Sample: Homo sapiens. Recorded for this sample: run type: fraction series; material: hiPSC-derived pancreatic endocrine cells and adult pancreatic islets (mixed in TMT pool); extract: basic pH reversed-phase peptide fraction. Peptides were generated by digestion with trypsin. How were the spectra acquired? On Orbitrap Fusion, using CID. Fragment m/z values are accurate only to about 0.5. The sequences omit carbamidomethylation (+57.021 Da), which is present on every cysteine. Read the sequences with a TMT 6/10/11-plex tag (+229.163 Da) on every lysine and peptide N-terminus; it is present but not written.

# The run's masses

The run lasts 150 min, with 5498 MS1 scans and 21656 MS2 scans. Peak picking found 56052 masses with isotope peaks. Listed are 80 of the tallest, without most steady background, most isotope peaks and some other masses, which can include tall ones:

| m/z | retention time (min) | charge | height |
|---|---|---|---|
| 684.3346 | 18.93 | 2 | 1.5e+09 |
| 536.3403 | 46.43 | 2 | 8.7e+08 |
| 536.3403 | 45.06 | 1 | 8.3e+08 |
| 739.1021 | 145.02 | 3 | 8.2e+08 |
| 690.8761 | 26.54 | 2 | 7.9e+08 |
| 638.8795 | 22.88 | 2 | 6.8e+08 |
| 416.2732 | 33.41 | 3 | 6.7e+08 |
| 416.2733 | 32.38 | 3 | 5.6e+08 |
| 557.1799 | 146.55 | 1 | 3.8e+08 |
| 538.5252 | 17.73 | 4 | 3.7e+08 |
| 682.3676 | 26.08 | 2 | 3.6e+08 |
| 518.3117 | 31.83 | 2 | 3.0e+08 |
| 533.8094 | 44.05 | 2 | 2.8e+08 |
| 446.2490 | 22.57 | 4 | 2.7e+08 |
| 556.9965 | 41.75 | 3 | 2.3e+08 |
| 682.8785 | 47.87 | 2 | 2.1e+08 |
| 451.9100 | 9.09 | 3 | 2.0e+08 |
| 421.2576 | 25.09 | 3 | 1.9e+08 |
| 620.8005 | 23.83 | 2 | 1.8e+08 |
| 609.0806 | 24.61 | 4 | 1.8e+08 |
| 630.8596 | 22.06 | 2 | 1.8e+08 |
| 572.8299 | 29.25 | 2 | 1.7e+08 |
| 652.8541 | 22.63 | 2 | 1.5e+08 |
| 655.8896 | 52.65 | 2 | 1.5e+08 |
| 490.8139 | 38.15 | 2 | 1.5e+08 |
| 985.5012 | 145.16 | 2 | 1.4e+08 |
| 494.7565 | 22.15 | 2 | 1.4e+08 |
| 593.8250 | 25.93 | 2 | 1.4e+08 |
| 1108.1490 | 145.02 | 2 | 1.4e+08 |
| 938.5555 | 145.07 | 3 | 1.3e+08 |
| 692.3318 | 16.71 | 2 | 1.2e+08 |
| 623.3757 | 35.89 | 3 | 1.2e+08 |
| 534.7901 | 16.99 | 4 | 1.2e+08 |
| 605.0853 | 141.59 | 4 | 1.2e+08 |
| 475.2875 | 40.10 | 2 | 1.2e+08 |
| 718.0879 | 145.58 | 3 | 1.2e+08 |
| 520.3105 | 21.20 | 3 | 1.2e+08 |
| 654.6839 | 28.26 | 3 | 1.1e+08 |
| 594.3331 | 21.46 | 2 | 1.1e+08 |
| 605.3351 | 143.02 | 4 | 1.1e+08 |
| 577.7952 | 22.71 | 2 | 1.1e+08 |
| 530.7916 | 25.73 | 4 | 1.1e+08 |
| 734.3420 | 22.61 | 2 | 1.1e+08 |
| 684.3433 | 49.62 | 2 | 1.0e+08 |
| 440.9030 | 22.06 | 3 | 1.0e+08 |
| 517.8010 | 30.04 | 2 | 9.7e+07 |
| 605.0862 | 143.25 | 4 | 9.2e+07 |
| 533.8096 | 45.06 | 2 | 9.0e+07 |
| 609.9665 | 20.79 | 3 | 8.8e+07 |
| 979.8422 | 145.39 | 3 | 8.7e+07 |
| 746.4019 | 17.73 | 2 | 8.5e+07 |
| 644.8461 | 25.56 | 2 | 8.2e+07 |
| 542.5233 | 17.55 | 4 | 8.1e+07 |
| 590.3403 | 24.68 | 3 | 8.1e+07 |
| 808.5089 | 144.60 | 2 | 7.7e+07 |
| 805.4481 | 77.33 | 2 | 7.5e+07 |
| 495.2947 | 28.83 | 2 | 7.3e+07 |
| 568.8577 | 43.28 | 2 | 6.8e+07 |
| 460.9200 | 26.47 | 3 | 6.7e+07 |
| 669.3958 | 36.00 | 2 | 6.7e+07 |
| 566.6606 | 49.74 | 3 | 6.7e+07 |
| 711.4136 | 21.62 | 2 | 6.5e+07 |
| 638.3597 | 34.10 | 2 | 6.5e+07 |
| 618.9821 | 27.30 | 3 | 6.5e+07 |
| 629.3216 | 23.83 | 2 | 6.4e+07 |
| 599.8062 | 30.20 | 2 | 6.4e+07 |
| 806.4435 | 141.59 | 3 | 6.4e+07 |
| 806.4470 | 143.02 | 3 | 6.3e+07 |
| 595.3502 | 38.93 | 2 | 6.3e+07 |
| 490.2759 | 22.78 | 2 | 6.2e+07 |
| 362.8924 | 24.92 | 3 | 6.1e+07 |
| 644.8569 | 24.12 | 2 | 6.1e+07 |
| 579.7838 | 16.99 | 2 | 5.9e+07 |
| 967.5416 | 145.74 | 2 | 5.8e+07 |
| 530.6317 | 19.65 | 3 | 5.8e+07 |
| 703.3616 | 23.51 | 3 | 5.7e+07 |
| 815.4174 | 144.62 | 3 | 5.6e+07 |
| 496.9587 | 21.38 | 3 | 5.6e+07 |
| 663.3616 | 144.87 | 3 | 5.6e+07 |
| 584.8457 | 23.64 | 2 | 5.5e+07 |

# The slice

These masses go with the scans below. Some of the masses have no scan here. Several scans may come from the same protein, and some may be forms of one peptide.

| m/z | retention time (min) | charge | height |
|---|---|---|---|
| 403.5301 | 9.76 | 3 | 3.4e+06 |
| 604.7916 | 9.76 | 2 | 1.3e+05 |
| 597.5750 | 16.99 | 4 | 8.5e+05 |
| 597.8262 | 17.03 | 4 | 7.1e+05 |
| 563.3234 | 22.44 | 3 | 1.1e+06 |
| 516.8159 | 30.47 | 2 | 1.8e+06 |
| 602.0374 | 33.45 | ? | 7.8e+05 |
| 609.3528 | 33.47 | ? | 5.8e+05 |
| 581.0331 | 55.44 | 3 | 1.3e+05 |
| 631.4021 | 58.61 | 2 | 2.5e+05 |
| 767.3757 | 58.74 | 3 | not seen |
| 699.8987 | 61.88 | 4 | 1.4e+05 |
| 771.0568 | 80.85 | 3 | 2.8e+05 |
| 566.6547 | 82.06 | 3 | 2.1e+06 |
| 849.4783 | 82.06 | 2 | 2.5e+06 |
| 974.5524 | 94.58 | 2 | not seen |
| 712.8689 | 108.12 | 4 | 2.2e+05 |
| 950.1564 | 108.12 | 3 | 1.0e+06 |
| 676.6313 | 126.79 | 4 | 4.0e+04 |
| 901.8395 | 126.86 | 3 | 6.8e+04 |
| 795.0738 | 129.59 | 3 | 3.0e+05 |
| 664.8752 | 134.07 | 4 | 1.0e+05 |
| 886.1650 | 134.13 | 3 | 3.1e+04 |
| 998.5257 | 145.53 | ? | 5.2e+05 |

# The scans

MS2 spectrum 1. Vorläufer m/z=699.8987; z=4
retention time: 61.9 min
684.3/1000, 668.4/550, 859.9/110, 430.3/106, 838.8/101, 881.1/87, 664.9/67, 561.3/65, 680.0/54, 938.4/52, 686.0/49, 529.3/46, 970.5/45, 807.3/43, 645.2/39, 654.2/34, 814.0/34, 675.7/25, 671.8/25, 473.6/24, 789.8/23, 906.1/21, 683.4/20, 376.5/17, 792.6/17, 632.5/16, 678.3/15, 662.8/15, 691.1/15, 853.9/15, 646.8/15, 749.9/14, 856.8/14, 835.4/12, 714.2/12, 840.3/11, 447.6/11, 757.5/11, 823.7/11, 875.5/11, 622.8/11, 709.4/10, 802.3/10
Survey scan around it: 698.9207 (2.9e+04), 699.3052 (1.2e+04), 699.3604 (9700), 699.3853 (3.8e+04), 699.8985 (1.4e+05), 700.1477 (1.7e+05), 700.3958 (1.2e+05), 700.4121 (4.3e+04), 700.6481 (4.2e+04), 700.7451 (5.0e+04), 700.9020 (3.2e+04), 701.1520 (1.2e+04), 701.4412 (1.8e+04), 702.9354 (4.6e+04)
Rank 1: VKGDM[Oxidation]DVSVPKVEGEM[Oxidation]K
Match confidence: fairly high, 95%
Could also be: n/a
Protein: Neuroblast differentiation-associated protein AHNAK (AHNAK, Q09666)
Assignments:
| m/z | ion |
|---|---|
| 789.8 | y10(2+) |
| 970.5 | y13(2+) |
| 561.3 | b6(2+) |
| 645.2 | b8-H2O(2+) |
| 838.8 | y5 or y11(2+) |

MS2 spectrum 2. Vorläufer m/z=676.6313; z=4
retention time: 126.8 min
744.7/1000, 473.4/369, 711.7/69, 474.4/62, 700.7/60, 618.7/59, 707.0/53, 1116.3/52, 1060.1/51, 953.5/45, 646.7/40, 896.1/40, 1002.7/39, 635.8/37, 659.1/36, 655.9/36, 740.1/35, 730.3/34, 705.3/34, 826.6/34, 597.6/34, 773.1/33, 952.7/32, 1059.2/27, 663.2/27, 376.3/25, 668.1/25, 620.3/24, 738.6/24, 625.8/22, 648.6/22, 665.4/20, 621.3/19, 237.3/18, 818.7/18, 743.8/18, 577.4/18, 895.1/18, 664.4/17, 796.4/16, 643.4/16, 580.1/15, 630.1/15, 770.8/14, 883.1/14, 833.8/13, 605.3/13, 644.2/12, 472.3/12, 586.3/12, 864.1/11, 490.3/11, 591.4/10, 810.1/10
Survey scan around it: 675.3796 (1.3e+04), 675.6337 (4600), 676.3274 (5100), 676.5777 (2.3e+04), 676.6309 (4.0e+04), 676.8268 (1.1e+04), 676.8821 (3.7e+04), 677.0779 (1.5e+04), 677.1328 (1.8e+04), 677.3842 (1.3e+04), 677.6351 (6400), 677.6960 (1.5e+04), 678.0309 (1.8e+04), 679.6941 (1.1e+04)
Rank 1: ISM[Oxidation]PGFKGEGPDVDVNLPK
Match confidence: high, 99%
Could also be: n/a
Protein: Neuroblast differentiation-associated protein AHNAK (AHNAK, Q09666)
Assignments:
| m/z | ion |
|---|---|
| 376.3 | y1 |
| 473.4 | y2 |
| 711.7 | b9(2+) |
| 740.1 | b10(2+) |
| 1002.7 | b15(2+) |
| 1116.3 | b17(2+) |
| 744.7 | b17(3+) |
| 474.4 | y2 M+1 |

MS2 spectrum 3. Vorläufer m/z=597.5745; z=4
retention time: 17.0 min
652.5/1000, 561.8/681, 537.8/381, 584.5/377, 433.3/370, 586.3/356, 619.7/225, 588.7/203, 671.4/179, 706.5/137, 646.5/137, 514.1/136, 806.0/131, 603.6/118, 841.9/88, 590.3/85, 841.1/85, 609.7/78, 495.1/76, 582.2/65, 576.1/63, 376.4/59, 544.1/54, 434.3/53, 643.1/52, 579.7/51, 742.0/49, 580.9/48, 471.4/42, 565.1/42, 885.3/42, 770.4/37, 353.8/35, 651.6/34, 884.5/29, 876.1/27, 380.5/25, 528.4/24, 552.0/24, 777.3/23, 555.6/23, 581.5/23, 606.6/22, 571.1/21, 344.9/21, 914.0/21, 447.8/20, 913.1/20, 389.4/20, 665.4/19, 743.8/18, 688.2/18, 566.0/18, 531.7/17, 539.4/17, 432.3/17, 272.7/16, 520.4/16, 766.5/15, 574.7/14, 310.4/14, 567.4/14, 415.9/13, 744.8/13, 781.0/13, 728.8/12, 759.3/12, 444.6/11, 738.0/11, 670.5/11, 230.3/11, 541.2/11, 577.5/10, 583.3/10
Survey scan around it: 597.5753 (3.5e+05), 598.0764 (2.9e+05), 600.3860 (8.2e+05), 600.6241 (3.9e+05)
Rank 1: THEGAKEEAAGAASGEGK
Match confidence: high, 99%
Could also be: n/a
Protein: Transcription factor Sp6 (SP6, Q3SY56)
Assignments:
| m/z | ion |
|---|---|
| 376.4 | y1 |
| 433.3 | y2 |
| 619.7 | y4 |
| 588.7 | y11(2+) |
| 742.0 | b10(2+) |
| 770.4 | b11(2+) |
| 514.1 | b11(3+) |
| 806.0 | b12(2+) |
| 537.8 | b12(3+) |
| 841.9 | b13(2+) |
| 885.3 | b14(2+) |
| 590.3 | b14(3+) |
| 652.5 | b16(3+) |
| 706.5 | y5 or b9(2+) |
| 434.3 | y2 M+1 |

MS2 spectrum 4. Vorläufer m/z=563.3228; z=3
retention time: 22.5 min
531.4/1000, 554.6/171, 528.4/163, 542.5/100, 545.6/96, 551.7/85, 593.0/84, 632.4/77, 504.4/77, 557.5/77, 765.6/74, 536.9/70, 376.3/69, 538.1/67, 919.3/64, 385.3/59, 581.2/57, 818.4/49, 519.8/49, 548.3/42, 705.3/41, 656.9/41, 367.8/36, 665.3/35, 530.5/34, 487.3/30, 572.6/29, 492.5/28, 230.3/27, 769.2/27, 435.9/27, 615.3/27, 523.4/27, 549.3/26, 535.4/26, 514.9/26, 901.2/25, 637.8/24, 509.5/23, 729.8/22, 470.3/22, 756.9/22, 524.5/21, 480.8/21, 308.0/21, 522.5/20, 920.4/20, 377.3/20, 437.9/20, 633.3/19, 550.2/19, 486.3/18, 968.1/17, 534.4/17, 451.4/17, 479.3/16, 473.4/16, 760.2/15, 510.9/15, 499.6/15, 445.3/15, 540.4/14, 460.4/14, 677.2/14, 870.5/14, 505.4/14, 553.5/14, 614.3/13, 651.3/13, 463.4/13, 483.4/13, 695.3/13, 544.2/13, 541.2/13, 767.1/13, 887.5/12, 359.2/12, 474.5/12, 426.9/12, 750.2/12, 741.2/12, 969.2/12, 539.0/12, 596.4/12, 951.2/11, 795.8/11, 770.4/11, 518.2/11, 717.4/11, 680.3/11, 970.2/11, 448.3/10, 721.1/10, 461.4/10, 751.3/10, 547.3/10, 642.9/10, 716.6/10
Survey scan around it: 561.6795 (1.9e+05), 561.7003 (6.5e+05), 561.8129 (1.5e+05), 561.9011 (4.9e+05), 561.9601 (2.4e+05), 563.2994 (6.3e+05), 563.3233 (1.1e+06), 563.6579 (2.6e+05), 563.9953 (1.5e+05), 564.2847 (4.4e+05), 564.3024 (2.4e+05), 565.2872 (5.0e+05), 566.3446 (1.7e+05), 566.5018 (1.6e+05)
Rank 1: ASGPYLTHQQK
Match confidence: high, 99%
Could also be: n/a
Protein: NADH dehydrogenase [ubiquinone] 1 beta subcomplex subunit 9 (NDUFB9, Q9Y6M9)
Assignments:
| m/z | ion |
|---|---|
| 376.3 | y1 |
| 504.4 | y2 |
| 632.4 | y3 |
| 435.9 | y5(2+) |
| 492.5 | y6(2+) |
| 542.5 | b4 |
| 705.3 | b5 |
| 818.4 | b6 |
| 528.4 | b8(2+) |
| 593.0 | b9(2+) |
| 656.9 | b10(2+) |
| 377.3 | y1 M+1 |
| 505.4 | y2 M+1 |
| 633.3 | y3 M+1 |

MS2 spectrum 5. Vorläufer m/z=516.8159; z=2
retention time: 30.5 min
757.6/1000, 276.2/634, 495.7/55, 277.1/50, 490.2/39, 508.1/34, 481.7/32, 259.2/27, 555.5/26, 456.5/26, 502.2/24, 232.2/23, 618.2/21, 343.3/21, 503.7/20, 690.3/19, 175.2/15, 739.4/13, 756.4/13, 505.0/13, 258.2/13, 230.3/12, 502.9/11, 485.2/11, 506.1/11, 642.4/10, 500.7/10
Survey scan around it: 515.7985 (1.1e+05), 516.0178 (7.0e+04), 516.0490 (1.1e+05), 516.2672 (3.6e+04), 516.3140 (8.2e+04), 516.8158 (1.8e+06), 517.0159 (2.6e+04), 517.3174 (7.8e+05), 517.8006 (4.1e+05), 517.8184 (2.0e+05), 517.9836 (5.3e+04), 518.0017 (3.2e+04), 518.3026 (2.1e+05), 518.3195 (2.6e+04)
Rank 1: ILVSDTR
Match confidence: high, 99%
Could also be: n/a
Protein: E3 ubiquitin-protein ligase TRIM71 (TRIM71, Q2Q1W2)
Assignments:
| m/z | ion |
|---|---|
| 175.2 | y1 |
| 276.2 | y2 |
| 343.3 | b1 |
| 456.5 | b2 |
| 555.5 | b3 |
| 757.6 | b5 |
| 259.2 | y2-NH3 |
| 508.1 | precursor-H2O(2+) |

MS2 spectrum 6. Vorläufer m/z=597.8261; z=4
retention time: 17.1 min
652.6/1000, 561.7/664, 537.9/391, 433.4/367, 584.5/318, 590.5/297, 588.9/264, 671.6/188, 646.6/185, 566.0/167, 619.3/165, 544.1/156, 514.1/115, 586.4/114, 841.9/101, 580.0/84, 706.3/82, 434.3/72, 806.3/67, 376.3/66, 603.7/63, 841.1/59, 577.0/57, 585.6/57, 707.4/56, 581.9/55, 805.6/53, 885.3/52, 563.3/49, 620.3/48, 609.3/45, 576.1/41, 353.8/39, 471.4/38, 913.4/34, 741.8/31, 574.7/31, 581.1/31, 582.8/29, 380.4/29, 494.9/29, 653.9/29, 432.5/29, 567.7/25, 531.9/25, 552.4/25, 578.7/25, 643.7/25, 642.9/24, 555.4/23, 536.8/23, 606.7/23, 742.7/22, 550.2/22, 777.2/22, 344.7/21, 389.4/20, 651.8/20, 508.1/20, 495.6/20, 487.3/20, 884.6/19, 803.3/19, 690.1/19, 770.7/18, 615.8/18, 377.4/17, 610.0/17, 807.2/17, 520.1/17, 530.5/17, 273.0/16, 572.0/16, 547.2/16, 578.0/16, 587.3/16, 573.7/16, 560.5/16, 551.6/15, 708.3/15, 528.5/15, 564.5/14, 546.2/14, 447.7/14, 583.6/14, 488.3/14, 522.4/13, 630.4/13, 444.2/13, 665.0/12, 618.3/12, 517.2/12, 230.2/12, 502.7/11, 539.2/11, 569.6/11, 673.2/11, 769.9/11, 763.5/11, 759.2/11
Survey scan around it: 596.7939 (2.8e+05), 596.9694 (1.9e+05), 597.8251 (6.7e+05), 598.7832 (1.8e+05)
Rank 1: THEGAKEEAAGAASGEGK via the M+1 peak
Match confidence: high, 99%
Could also be: n/a
Protein: Transcription factor Sp6 (SP6, Q3SY56)
Assignments:
| m/z | ion |
|---|---|
| 376.3 | y1 |
| 433.4 | y2 |
| 619.3 | y4 |
| 706.3 | y5 |
| 588.9 | y11(2+) |
| 514.1 | b11(3+) |
| 537.9 | b12(3+) |
| 841.9 | b13(2+) |
| 561.7 | b13(3+) |
| 590.5 | b14(3+) |
| 652.6 | b16(3+) |
| 580.0 | y11-H2O(2+) |
| 377.4 | y1 M+1 |
| 434.3 | y2 M+1 |
| 620.3 | y4 M+1 |

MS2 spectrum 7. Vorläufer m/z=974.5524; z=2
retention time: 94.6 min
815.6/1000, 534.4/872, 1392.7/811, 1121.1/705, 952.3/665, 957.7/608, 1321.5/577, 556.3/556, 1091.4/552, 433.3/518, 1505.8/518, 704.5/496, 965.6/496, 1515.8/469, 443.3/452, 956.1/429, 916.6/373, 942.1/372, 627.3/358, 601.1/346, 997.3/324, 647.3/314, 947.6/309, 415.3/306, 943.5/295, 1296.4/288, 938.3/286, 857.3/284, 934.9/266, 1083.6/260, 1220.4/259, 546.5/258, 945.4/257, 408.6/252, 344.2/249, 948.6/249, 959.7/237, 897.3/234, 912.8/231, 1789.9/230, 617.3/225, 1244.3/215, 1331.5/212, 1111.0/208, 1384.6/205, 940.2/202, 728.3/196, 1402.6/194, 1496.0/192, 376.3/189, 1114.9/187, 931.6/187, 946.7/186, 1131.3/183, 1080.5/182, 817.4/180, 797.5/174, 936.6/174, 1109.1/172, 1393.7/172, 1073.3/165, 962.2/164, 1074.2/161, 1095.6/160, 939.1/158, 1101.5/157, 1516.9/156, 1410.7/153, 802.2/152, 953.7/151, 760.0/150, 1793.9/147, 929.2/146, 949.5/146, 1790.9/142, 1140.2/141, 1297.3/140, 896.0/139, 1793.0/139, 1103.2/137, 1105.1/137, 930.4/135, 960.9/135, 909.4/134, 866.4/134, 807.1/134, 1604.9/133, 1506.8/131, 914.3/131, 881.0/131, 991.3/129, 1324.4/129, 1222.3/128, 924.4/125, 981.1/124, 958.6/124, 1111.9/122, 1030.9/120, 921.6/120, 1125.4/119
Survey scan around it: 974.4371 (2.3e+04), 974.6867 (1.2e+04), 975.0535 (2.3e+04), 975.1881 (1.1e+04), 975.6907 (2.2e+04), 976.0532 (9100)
Rank 1: NVIATENCISAIGK
Match confidence: high, 99%
Could also be: n/a
Protein: Ran-binding protein 6 (RANBP6, O60518)
Assignments:
| m/z | ion |
|---|---|
| 376.3 | y1 |
| 433.3 | y2 |
| 617.3 | y4 |
| 704.5 | y5 |
| 817.4 | y6 |
| 1091.4 | y8 |
| 1321.5 | y10 |
| 1392.7 | y11 |
| 1505.8 | y12 |
| 1604.9 | y13 |
| 344.2 | b1 |
| 443.3 | b2 |
| 556.3 | b3 |
| 627.3 | b4 |
| 728.3 | b5 |
| 857.3 | b6 |
| 1402.6 | b11 |
| 1515.8 | b12 |
| 415.3 | a2 |
| 943.5 | a7 |
| 546.5 | y3 or y8(2+) |
| 965.6 | precursor-H2O(2+) |
| 1393.7 | y11 M+1 |
| 1506.8 | y12 M+1 |
| 1516.9 | b12 M+1 |

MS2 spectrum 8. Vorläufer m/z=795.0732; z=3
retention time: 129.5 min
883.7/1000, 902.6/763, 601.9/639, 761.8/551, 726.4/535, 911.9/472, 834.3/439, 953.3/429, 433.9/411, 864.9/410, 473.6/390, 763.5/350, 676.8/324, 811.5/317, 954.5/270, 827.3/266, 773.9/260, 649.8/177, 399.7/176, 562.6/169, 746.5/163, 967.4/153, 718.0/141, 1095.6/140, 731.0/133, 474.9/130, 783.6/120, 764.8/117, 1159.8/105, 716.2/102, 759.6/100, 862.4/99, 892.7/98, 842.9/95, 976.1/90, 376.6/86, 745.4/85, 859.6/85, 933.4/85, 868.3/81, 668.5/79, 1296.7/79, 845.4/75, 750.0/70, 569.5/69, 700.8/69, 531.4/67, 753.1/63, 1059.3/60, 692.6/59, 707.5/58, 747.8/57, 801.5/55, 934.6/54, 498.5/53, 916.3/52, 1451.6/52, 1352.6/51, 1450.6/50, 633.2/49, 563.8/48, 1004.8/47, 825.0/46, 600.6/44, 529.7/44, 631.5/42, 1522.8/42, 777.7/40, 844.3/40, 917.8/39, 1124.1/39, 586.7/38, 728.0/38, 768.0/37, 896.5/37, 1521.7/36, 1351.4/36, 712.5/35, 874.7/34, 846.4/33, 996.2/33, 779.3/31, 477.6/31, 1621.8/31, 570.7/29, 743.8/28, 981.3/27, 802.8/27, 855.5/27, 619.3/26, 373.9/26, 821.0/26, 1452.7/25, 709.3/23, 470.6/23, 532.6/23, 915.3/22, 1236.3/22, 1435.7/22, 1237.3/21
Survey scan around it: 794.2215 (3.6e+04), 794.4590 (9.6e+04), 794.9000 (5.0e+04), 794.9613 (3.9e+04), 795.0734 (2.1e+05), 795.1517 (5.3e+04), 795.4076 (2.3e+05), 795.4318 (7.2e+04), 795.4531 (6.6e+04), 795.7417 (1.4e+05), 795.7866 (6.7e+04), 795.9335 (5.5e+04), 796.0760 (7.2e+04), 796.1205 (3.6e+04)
Rank 1: NGQFNYPWDVAVNSEGK
Match confidence: high, 99%
Could also be: n/a
Protein: E3 ubiquitin-protein ligase TRIM71 (TRIM71, Q2Q1W2)
Assignments:
| m/z | ion |
|---|---|
| 376.6 | y1 |
| 562.6 | y3 |
| 649.8 | y4 |
| 763.5 | y5 |
| 862.4 | y6 |
| 716.2 | y11(2+) |
| 761.8 | b11(2+) |
| 868.3 | b13(2+) |
| 911.9 | b14(2+) |
| 976.1 | b15(2+) |
| 1004.8 | b16(2+) |
| 631.5 | y4-H2O |
| 746.5 | y5-NH3 |
| 902.6 | b14-H2O(2+) |
| 967.4 | b15-H2O(2+) |
| 676.8 | b9(2+) or b4 |
| 563.8 | y3 M+1 |

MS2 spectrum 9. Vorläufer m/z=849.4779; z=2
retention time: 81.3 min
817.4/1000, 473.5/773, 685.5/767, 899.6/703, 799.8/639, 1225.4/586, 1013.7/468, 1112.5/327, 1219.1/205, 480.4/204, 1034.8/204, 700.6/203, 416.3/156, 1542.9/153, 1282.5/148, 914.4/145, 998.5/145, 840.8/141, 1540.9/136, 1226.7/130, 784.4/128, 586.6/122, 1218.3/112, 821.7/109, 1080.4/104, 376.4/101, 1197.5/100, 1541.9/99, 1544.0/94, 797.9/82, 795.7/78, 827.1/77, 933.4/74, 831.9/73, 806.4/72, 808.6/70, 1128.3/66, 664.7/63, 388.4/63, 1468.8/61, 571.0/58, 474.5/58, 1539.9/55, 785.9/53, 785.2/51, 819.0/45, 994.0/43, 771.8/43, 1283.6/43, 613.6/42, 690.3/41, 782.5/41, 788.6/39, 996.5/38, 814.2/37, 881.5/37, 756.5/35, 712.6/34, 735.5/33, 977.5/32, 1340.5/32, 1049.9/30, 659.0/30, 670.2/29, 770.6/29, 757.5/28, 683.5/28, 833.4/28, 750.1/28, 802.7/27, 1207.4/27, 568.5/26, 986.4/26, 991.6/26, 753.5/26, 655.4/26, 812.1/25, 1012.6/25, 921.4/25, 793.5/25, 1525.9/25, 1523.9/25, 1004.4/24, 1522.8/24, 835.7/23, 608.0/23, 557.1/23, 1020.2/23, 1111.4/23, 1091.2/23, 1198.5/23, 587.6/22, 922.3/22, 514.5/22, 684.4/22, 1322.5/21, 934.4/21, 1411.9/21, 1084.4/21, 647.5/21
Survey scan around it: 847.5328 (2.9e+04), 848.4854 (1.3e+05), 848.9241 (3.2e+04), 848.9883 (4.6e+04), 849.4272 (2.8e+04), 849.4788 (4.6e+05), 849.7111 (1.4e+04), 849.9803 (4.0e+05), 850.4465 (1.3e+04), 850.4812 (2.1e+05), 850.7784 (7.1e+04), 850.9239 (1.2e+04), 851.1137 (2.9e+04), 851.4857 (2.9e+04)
Rank 1: GEGPDVDVNLPK
Match confidence: high, 99%
Could also be: n/a
Protein: Neuroblast differentiation-associated protein AHNAK (AHNAK, Q09666)
Assignments:
| m/z | ion |
|---|---|
| 376.4 | y1 |
| 586.6 | y3 |
| 700.6 | y4 |
| 799.8 | y5 |
| 914.4 | y6 |
| 1013.7 | y7 |
| 1282.5 | y10 |
| 1411.9 | y11 |
| 416.3 | b2 |
| 685.5 | b5 |
| 784.4 | b6 |
| 899.6 | b7 |
| 998.5 | b8 |
| 1112.5 | b9 |
| 568.5 | y3-H2O |
| 683.5 | y4-NH3 |
| 782.5 | y5-NH3 |
| 881.5 | b7-H2O |
| 388.4 | a2 |
| 473.5 | y2 or b3 |
| 1225.4 | y9 or b10 |
| 840.8 | precursor-H2O(2+) |
| 587.6 | y3 M+1 |
| 785.2 | b6 M+1 |
| 1283.6 | y10 M+1 |

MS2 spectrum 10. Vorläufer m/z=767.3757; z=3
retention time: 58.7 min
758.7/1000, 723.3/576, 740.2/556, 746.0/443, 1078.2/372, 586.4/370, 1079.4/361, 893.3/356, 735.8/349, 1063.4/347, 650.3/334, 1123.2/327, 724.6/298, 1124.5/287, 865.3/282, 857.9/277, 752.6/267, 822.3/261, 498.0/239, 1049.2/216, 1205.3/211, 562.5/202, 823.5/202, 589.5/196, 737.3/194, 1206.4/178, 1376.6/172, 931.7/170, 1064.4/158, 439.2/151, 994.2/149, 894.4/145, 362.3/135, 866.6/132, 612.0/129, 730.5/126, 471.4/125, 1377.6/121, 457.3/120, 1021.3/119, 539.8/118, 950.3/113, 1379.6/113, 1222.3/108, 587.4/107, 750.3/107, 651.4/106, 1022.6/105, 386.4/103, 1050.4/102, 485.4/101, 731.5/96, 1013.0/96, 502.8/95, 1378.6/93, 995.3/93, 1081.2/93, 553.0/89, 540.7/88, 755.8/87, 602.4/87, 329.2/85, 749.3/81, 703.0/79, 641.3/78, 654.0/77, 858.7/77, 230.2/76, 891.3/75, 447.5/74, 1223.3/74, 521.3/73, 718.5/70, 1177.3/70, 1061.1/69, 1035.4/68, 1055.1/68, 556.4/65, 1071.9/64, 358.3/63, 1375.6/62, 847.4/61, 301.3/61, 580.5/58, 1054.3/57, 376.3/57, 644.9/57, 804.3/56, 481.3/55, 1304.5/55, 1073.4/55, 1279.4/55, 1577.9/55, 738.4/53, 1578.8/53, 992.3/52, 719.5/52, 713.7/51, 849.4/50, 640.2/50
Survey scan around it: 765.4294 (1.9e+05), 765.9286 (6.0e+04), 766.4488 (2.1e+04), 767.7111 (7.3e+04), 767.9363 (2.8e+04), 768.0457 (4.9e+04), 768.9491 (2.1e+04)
Rank 1: QYESQEEVGQAVHFYTR
Match confidence: high, 99%
Could also be: n/a
Protein: Intraflagellar transport protein 140 homolog (IFT140, Q96RY7)
Assignments:
| m/z | ion |
|---|---|
| 439.2 | y3 |
| 586.4 | y4 |
| 723.3 | y5 |
| 362.3 | y5(2+) |
| 822.3 | y6 |
| 893.3 | y7 |
| 539.8 | y9(2+) |
| 589.5 | y10(2+) |
| 654.0 | y11(2+) |
| 718.5 | y12(2+) |
| 358.3 | b1 |
| 521.3 | b2 |
| 650.3 | b3 |
| 737.3 | b4 |
| 865.3 | b5 |
| 612.0 | b8(2+) |
| 1279.4 | b9 |
| 640.2 | b9(2+) |
| 740.2 | b11(2+) |
| 857.9 | b13(2+) |
| 931.7 | b14(2+) |
| 1013.0 | b15(2+) |
| 1063.4 | b16(2+) |
| 804.3 | y6-H2O |
| 847.4 | b5-H2O |
| 587.4 | y4 M+1 |
| 651.4 | b3 M+1 |
| 738.4 | b4 M+1 |
| 894.4 | y7 M+1 |

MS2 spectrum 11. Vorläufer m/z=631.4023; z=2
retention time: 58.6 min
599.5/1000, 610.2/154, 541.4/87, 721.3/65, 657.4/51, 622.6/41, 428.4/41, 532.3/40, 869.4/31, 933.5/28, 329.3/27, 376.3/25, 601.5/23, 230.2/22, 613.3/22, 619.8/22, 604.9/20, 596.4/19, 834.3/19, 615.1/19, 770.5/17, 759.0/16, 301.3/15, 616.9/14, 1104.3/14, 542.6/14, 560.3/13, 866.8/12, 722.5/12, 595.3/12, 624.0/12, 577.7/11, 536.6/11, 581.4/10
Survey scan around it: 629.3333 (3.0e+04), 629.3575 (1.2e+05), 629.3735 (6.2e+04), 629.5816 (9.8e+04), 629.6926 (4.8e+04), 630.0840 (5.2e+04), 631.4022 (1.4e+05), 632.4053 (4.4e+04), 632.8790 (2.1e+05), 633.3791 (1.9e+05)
Rank 1: VVLPM[Oxidation]TK
Match confidence: fairly high, 90%
Could also be: n/a
Protein: Ran-binding protein 6 (RANBP6, O60518)
Assignments:
| m/z | ion |
|---|---|
| 376.3 | y1 |
| 721.3 | y4 |
| 933.5 | y6 |
| 329.3 | b1 |
| 428.4 | b2 |
| 541.4 | b3 |
| 301.3 | a1 |
| 622.6 | precursor-H2O(2+) |
| 542.6 | b3 M+1 |
| 722.5 | y4 M+1 |

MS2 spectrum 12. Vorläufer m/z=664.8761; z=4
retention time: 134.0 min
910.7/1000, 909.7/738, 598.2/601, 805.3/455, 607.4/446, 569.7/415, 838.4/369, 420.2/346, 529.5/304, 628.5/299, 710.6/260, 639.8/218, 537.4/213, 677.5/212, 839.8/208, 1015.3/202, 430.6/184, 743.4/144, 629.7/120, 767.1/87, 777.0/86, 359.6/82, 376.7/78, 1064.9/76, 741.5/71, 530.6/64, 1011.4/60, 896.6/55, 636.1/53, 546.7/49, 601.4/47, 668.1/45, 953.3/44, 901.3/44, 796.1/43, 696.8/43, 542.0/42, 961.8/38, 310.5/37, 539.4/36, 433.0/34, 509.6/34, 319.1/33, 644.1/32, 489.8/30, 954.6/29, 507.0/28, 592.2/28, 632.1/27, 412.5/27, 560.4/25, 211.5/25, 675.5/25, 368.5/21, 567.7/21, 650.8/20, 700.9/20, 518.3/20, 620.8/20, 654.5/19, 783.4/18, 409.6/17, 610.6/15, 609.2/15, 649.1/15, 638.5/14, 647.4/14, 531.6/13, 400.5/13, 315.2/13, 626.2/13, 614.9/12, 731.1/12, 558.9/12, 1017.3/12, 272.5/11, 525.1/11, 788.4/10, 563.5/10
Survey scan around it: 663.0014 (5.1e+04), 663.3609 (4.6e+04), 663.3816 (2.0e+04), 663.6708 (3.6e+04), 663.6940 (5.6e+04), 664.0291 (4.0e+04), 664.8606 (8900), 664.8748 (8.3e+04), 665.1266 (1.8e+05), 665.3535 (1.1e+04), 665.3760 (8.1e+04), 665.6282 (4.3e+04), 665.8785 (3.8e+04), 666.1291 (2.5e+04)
Rank 1: GLHVVEIREECGPLPIVVASPR
Match confidence: high, 99%
Could also be: n/a
Protein: Small ribosomal subunit protein uS5m (MRPS5, P82675)
Assignments:
| m/z | ion |
|---|---|
| 430.6 | y4 |
| 529.5 | y5 |
| 628.5 | y6 |
| 741.5 | y7 |
| 838.4 | y8 |
| 420.2 | y8(2+) |
| 961.8 | y17(2+) |
| 1011.4 | y18(2+) |
| 537.4 | b3 |
| 368.5 | b5(2+) |
| 433.0 | b6(2+) |
| 632.1 | b9(2+) |
| 805.3 | b12(2+) |
| 569.7 | b13(3+) |
| 607.4 | b14(3+) |
| 639.8 | b15(3+) |
| 1015.3 | b16(2+) |
| 677.5 | b16(3+) |
| 1064.9 | b17(2+) |
| 743.4 | b18(3+) |
| 767.1 | b19(3+) |
| 509.6 | a3 |
| 359.6 | y3 or b5-H2O(2+) |
| 530.6 | y5 M+1 |

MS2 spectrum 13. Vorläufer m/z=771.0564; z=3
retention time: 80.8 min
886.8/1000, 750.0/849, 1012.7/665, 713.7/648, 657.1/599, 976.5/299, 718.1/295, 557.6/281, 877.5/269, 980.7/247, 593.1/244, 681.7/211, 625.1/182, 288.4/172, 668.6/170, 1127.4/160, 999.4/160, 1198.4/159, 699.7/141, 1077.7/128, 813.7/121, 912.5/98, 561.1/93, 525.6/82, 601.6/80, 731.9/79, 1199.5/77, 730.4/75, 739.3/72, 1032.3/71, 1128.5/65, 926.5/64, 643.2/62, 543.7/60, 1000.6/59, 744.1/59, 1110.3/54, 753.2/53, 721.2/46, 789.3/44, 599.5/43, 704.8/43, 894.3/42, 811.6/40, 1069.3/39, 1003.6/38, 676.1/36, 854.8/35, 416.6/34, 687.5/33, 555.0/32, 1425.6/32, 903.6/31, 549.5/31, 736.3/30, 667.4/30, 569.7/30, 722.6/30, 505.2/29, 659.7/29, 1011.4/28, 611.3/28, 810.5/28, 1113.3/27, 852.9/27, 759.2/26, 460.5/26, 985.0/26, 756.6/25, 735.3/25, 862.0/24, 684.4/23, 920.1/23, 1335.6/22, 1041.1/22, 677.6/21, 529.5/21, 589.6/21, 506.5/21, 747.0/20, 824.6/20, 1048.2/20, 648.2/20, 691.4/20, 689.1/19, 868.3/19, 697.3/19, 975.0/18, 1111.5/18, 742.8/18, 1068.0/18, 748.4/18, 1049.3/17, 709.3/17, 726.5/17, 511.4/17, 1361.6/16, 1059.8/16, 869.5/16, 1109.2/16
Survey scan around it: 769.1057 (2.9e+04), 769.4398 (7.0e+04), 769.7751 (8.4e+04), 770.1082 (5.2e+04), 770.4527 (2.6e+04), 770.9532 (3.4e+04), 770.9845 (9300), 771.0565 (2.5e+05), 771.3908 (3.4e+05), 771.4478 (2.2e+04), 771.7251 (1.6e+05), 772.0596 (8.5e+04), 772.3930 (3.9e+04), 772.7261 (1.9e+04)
Rank 1: M[Oxidation]EGGGAEVHAQLPSLEGDLR
Match confidence: high, 99%
Could also be: n/a
Protein: Neuroblast differentiation-associated protein AHNAK (AHNAK, Q09666)
Assignments:
| m/z | ion |
|---|---|
| 288.4 | y2 |
| 886.8 | y8 |
| 999.4 | y9 |
| 668.6 | y12(2+) |
| 718.1 | y13(2+) |
| 903.6 | y18(2+) |
| 877.5 | b7 |
| 976.5 | b8 |
| 557.6 | b9(2+) |
| 593.1 | b10(2+) |
| 657.1 | b11(2+) |
| 1425.6 | b12 |
| 713.7 | b12(2+) |
| 862.0 | b15(2+) |
| 926.5 | b16(2+) |
| 1012.7 | b18(2+) |
| 1069.3 | b19(2+) |
| 684.4 | y6-H2O |
| 730.4 | b6-H2O |
| 1000.6 | y9 M+1 |

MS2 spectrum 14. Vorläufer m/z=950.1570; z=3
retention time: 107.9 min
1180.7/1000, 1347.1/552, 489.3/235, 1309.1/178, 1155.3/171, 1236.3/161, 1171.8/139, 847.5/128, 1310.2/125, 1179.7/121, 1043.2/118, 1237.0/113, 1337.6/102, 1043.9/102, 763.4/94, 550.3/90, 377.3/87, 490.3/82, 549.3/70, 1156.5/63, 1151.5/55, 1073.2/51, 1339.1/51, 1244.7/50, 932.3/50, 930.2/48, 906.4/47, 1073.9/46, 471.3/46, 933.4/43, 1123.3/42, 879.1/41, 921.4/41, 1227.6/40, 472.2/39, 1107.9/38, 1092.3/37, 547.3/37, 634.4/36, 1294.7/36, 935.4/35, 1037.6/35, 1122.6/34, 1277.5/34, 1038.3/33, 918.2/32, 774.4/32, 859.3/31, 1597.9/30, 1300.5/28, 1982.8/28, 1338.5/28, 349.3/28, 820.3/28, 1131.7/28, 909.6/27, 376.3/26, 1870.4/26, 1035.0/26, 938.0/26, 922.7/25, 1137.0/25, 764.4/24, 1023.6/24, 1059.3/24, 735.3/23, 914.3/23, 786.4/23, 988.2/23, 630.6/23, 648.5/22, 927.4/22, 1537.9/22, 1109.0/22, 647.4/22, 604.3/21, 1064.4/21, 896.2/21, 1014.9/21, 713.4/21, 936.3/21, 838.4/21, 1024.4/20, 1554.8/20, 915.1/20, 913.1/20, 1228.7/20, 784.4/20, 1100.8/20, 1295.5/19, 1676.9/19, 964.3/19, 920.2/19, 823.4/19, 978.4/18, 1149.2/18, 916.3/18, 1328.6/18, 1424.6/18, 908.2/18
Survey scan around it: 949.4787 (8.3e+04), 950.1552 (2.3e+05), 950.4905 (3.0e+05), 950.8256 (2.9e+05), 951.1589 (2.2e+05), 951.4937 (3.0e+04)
Rank 1: FLGSEGTGNGQFLRPQGVAVDQEGR
Match confidence: high, 99%
Could also be: n/a
Protein: E3 ubiquitin-protein ligase TRIM71 (TRIM71, Q2Q1W2)
Assignments:
| m/z | ion |
|---|---|
| 489.3 | y4 |
| 604.3 | y5 |
| 774.4 | y7 |
| 786.4 | y14(2+) |
| 879.1 | y16(2+) |
| 1043.9 | y20(2+) |
| 1237.0 | y24(2+) |
| 377.3 | b1 |
| 547.3 | b3 |
| 634.4 | b4 |
| 763.4 | b5 |
| 1537.9 | b13 |
| 847.5 | b14(2+) |
| 896.2 | b15(2+) |
| 1123.3 | b20(2+) |
| 1180.7 | b21(2+) |
| 1244.7 | b22(2+) |
| 1309.1 | b23(2+) |
| 1337.6 | b24(2+) |
| 471.3 | y4-H2O |
| 1294.7 | y12-NH3 |
| 1554.8 | y14-NH3 |
| 349.3 | a1 |
| 1171.8 | b21-H2O(2+) or y23-NH3(2+) |
| 764.4 | b5 M+1 |
| 1295.5 | y12-NH3 M+1 |

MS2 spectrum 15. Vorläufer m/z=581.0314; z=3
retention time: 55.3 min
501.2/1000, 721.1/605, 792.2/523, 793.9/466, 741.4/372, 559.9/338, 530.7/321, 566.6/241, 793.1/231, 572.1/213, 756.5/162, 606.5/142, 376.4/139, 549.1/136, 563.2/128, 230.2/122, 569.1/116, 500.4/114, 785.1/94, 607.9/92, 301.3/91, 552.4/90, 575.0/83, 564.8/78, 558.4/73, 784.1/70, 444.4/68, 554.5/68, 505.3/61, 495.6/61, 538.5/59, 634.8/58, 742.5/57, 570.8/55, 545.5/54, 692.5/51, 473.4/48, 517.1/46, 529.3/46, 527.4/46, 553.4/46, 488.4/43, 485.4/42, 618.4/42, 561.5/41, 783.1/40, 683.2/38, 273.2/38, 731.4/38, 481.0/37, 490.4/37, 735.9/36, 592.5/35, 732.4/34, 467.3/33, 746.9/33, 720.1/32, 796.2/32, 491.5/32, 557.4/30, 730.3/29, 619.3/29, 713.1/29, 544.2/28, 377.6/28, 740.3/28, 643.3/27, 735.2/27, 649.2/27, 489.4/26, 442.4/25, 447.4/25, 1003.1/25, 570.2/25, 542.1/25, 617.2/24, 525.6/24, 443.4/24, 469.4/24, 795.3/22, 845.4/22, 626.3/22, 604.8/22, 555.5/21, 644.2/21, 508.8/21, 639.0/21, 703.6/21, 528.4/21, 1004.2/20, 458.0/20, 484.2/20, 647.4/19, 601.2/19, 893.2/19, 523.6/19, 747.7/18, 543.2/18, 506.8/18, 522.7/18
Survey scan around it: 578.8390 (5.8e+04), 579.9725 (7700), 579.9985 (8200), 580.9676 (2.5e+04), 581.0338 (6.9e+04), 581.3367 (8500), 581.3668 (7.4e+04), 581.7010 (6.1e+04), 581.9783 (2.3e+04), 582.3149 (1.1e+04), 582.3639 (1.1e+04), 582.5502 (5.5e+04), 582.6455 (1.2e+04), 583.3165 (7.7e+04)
Rank 1: APEVDIKGPK
Match confidence: high, 99%
Could also be: n/a
Protein: Neuroblast differentiation-associated protein AHNAK (AHNAK, Q09666)
Assignments:
| m/z | ion |
|---|---|
| 376.4 | y1 |
| 473.4 | y2 |
| 530.7 | y3 |
| 501.2 | y5(2+) |
| 607.9 | y7(2+) |
| 721.1 | y9(2+) |
| 301.3 | b1 |
| 527.4 | b3 |
| 741.4 | b5 |
| 606.5 | b7(2+) |
| 377.6 | y1 M+1 |
| 528.4 | b3 M+1 |
| 742.5 | b5 M+1 |

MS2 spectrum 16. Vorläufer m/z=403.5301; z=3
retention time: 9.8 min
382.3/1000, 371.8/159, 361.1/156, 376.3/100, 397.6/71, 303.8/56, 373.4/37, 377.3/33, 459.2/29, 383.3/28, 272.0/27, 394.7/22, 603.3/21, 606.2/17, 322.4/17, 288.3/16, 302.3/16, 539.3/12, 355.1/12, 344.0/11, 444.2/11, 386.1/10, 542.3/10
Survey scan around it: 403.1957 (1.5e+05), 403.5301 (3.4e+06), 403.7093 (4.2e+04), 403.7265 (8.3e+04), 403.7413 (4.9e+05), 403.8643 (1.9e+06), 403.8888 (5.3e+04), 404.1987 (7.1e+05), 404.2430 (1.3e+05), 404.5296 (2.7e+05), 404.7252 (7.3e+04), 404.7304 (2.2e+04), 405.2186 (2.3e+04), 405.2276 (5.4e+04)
Rank 1: M[Oxidation]PEM[Oxidation]HFR
Match confidence: fairly high, 90%
Could also be: n/a
Protein: Neuroblast differentiation-associated protein AHNAK (AHNAK, Q09666)
Assignments:
| m/z | ion |
|---|---|
| 459.2 | y3 |
| 303.8 | y4(2+) |
| 603.3 | b3 |
| 397.6 | precursor-H2O(3+) |

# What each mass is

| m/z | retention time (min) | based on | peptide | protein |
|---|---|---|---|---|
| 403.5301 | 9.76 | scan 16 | M[Oxidation]PEM[Oxidation]HFR | AHNAK |
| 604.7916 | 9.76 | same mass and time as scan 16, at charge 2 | M[Oxidation]PEM[Oxidation]HFR | AHNAK |
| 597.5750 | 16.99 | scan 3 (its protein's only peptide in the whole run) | THEGAKEEAAGAASGEGK | SP6 (rests on one peptide) |
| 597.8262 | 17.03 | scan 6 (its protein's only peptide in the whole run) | THEGAKEEAAGAASGEGK via the M+1 peak | SP6 (rests on one peptide) |
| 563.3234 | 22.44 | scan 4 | ASGPYLTHQQK | NDUFB9 |
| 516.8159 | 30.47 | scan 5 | ILVSDTR | TRIM71 |
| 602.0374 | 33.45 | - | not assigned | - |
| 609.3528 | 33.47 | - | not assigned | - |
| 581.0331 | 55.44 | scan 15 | APEVDIKGPK | AHNAK |
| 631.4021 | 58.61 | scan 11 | VVLPM[Oxidation]TK | RANBP6 |
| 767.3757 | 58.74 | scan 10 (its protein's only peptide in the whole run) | QYESQEEVGQAVHFYTR | IFT140 (rests on one peptide) |
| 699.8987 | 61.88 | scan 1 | VKGDM[Oxidation]DVSVPKVEGEM[Oxidation]K | AHNAK |
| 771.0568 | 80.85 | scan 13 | M[Oxidation]EGGGAEVHAQLPSLEGDLR | AHNAK |
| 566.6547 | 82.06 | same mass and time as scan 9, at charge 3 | GEGPDVDVNLPK | AHNAK |
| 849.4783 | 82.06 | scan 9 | GEGPDVDVNLPK | AHNAK |
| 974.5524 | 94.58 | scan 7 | NVIATENCISAIGK | RANBP6 |
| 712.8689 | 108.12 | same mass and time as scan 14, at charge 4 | FLGSEGTGNGQFLRPQGVAVDQEGR | TRIM71 |
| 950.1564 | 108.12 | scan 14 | FLGSEGTGNGQFLRPQGVAVDQEGR | TRIM71 |
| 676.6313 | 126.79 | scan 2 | ISM[Oxidation]PGFKGEGPDVDVNLPK | AHNAK |
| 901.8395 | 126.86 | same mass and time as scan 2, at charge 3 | ISM[Oxidation]PGFKGEGPDVDVNLPK | AHNAK |
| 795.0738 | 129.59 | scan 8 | NGQFNYPWDVAVNSEGK | TRIM71 |
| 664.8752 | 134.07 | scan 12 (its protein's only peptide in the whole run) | GLHVVEIREECGPLPIVVASPR | MRPS5 (rests on one peptide) |
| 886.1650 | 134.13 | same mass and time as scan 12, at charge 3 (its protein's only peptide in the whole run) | GLHVVEIREECGPLPIVVASPR | MRPS5 (rests on one peptide) |
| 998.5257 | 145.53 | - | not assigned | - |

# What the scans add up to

- Scans 1, 2, 9, 13, 15 and 16: 6 peptides of Neuroblast differentiation-associated protein AHNAK (AHNAK, Q09666). These scans cover residues 1057-1063, 1667-1683, 2774-2792, 4032-4041 and 5248-5267 of its 5890 residues.
- Scans 5, 8 and 14: 3 peptides of E3 ubiquitin-protein ligase TRIM71 (TRIM71, Q2Q1W2). These scans cover residues 697-720 and 783-807 of its 868 residues.
- Scans 7 and 11: 2 peptides of Ran-binding protein 6 (RANBP6, O60518). These scans cover residues 362-368 and 973-986 of its 1105 residues.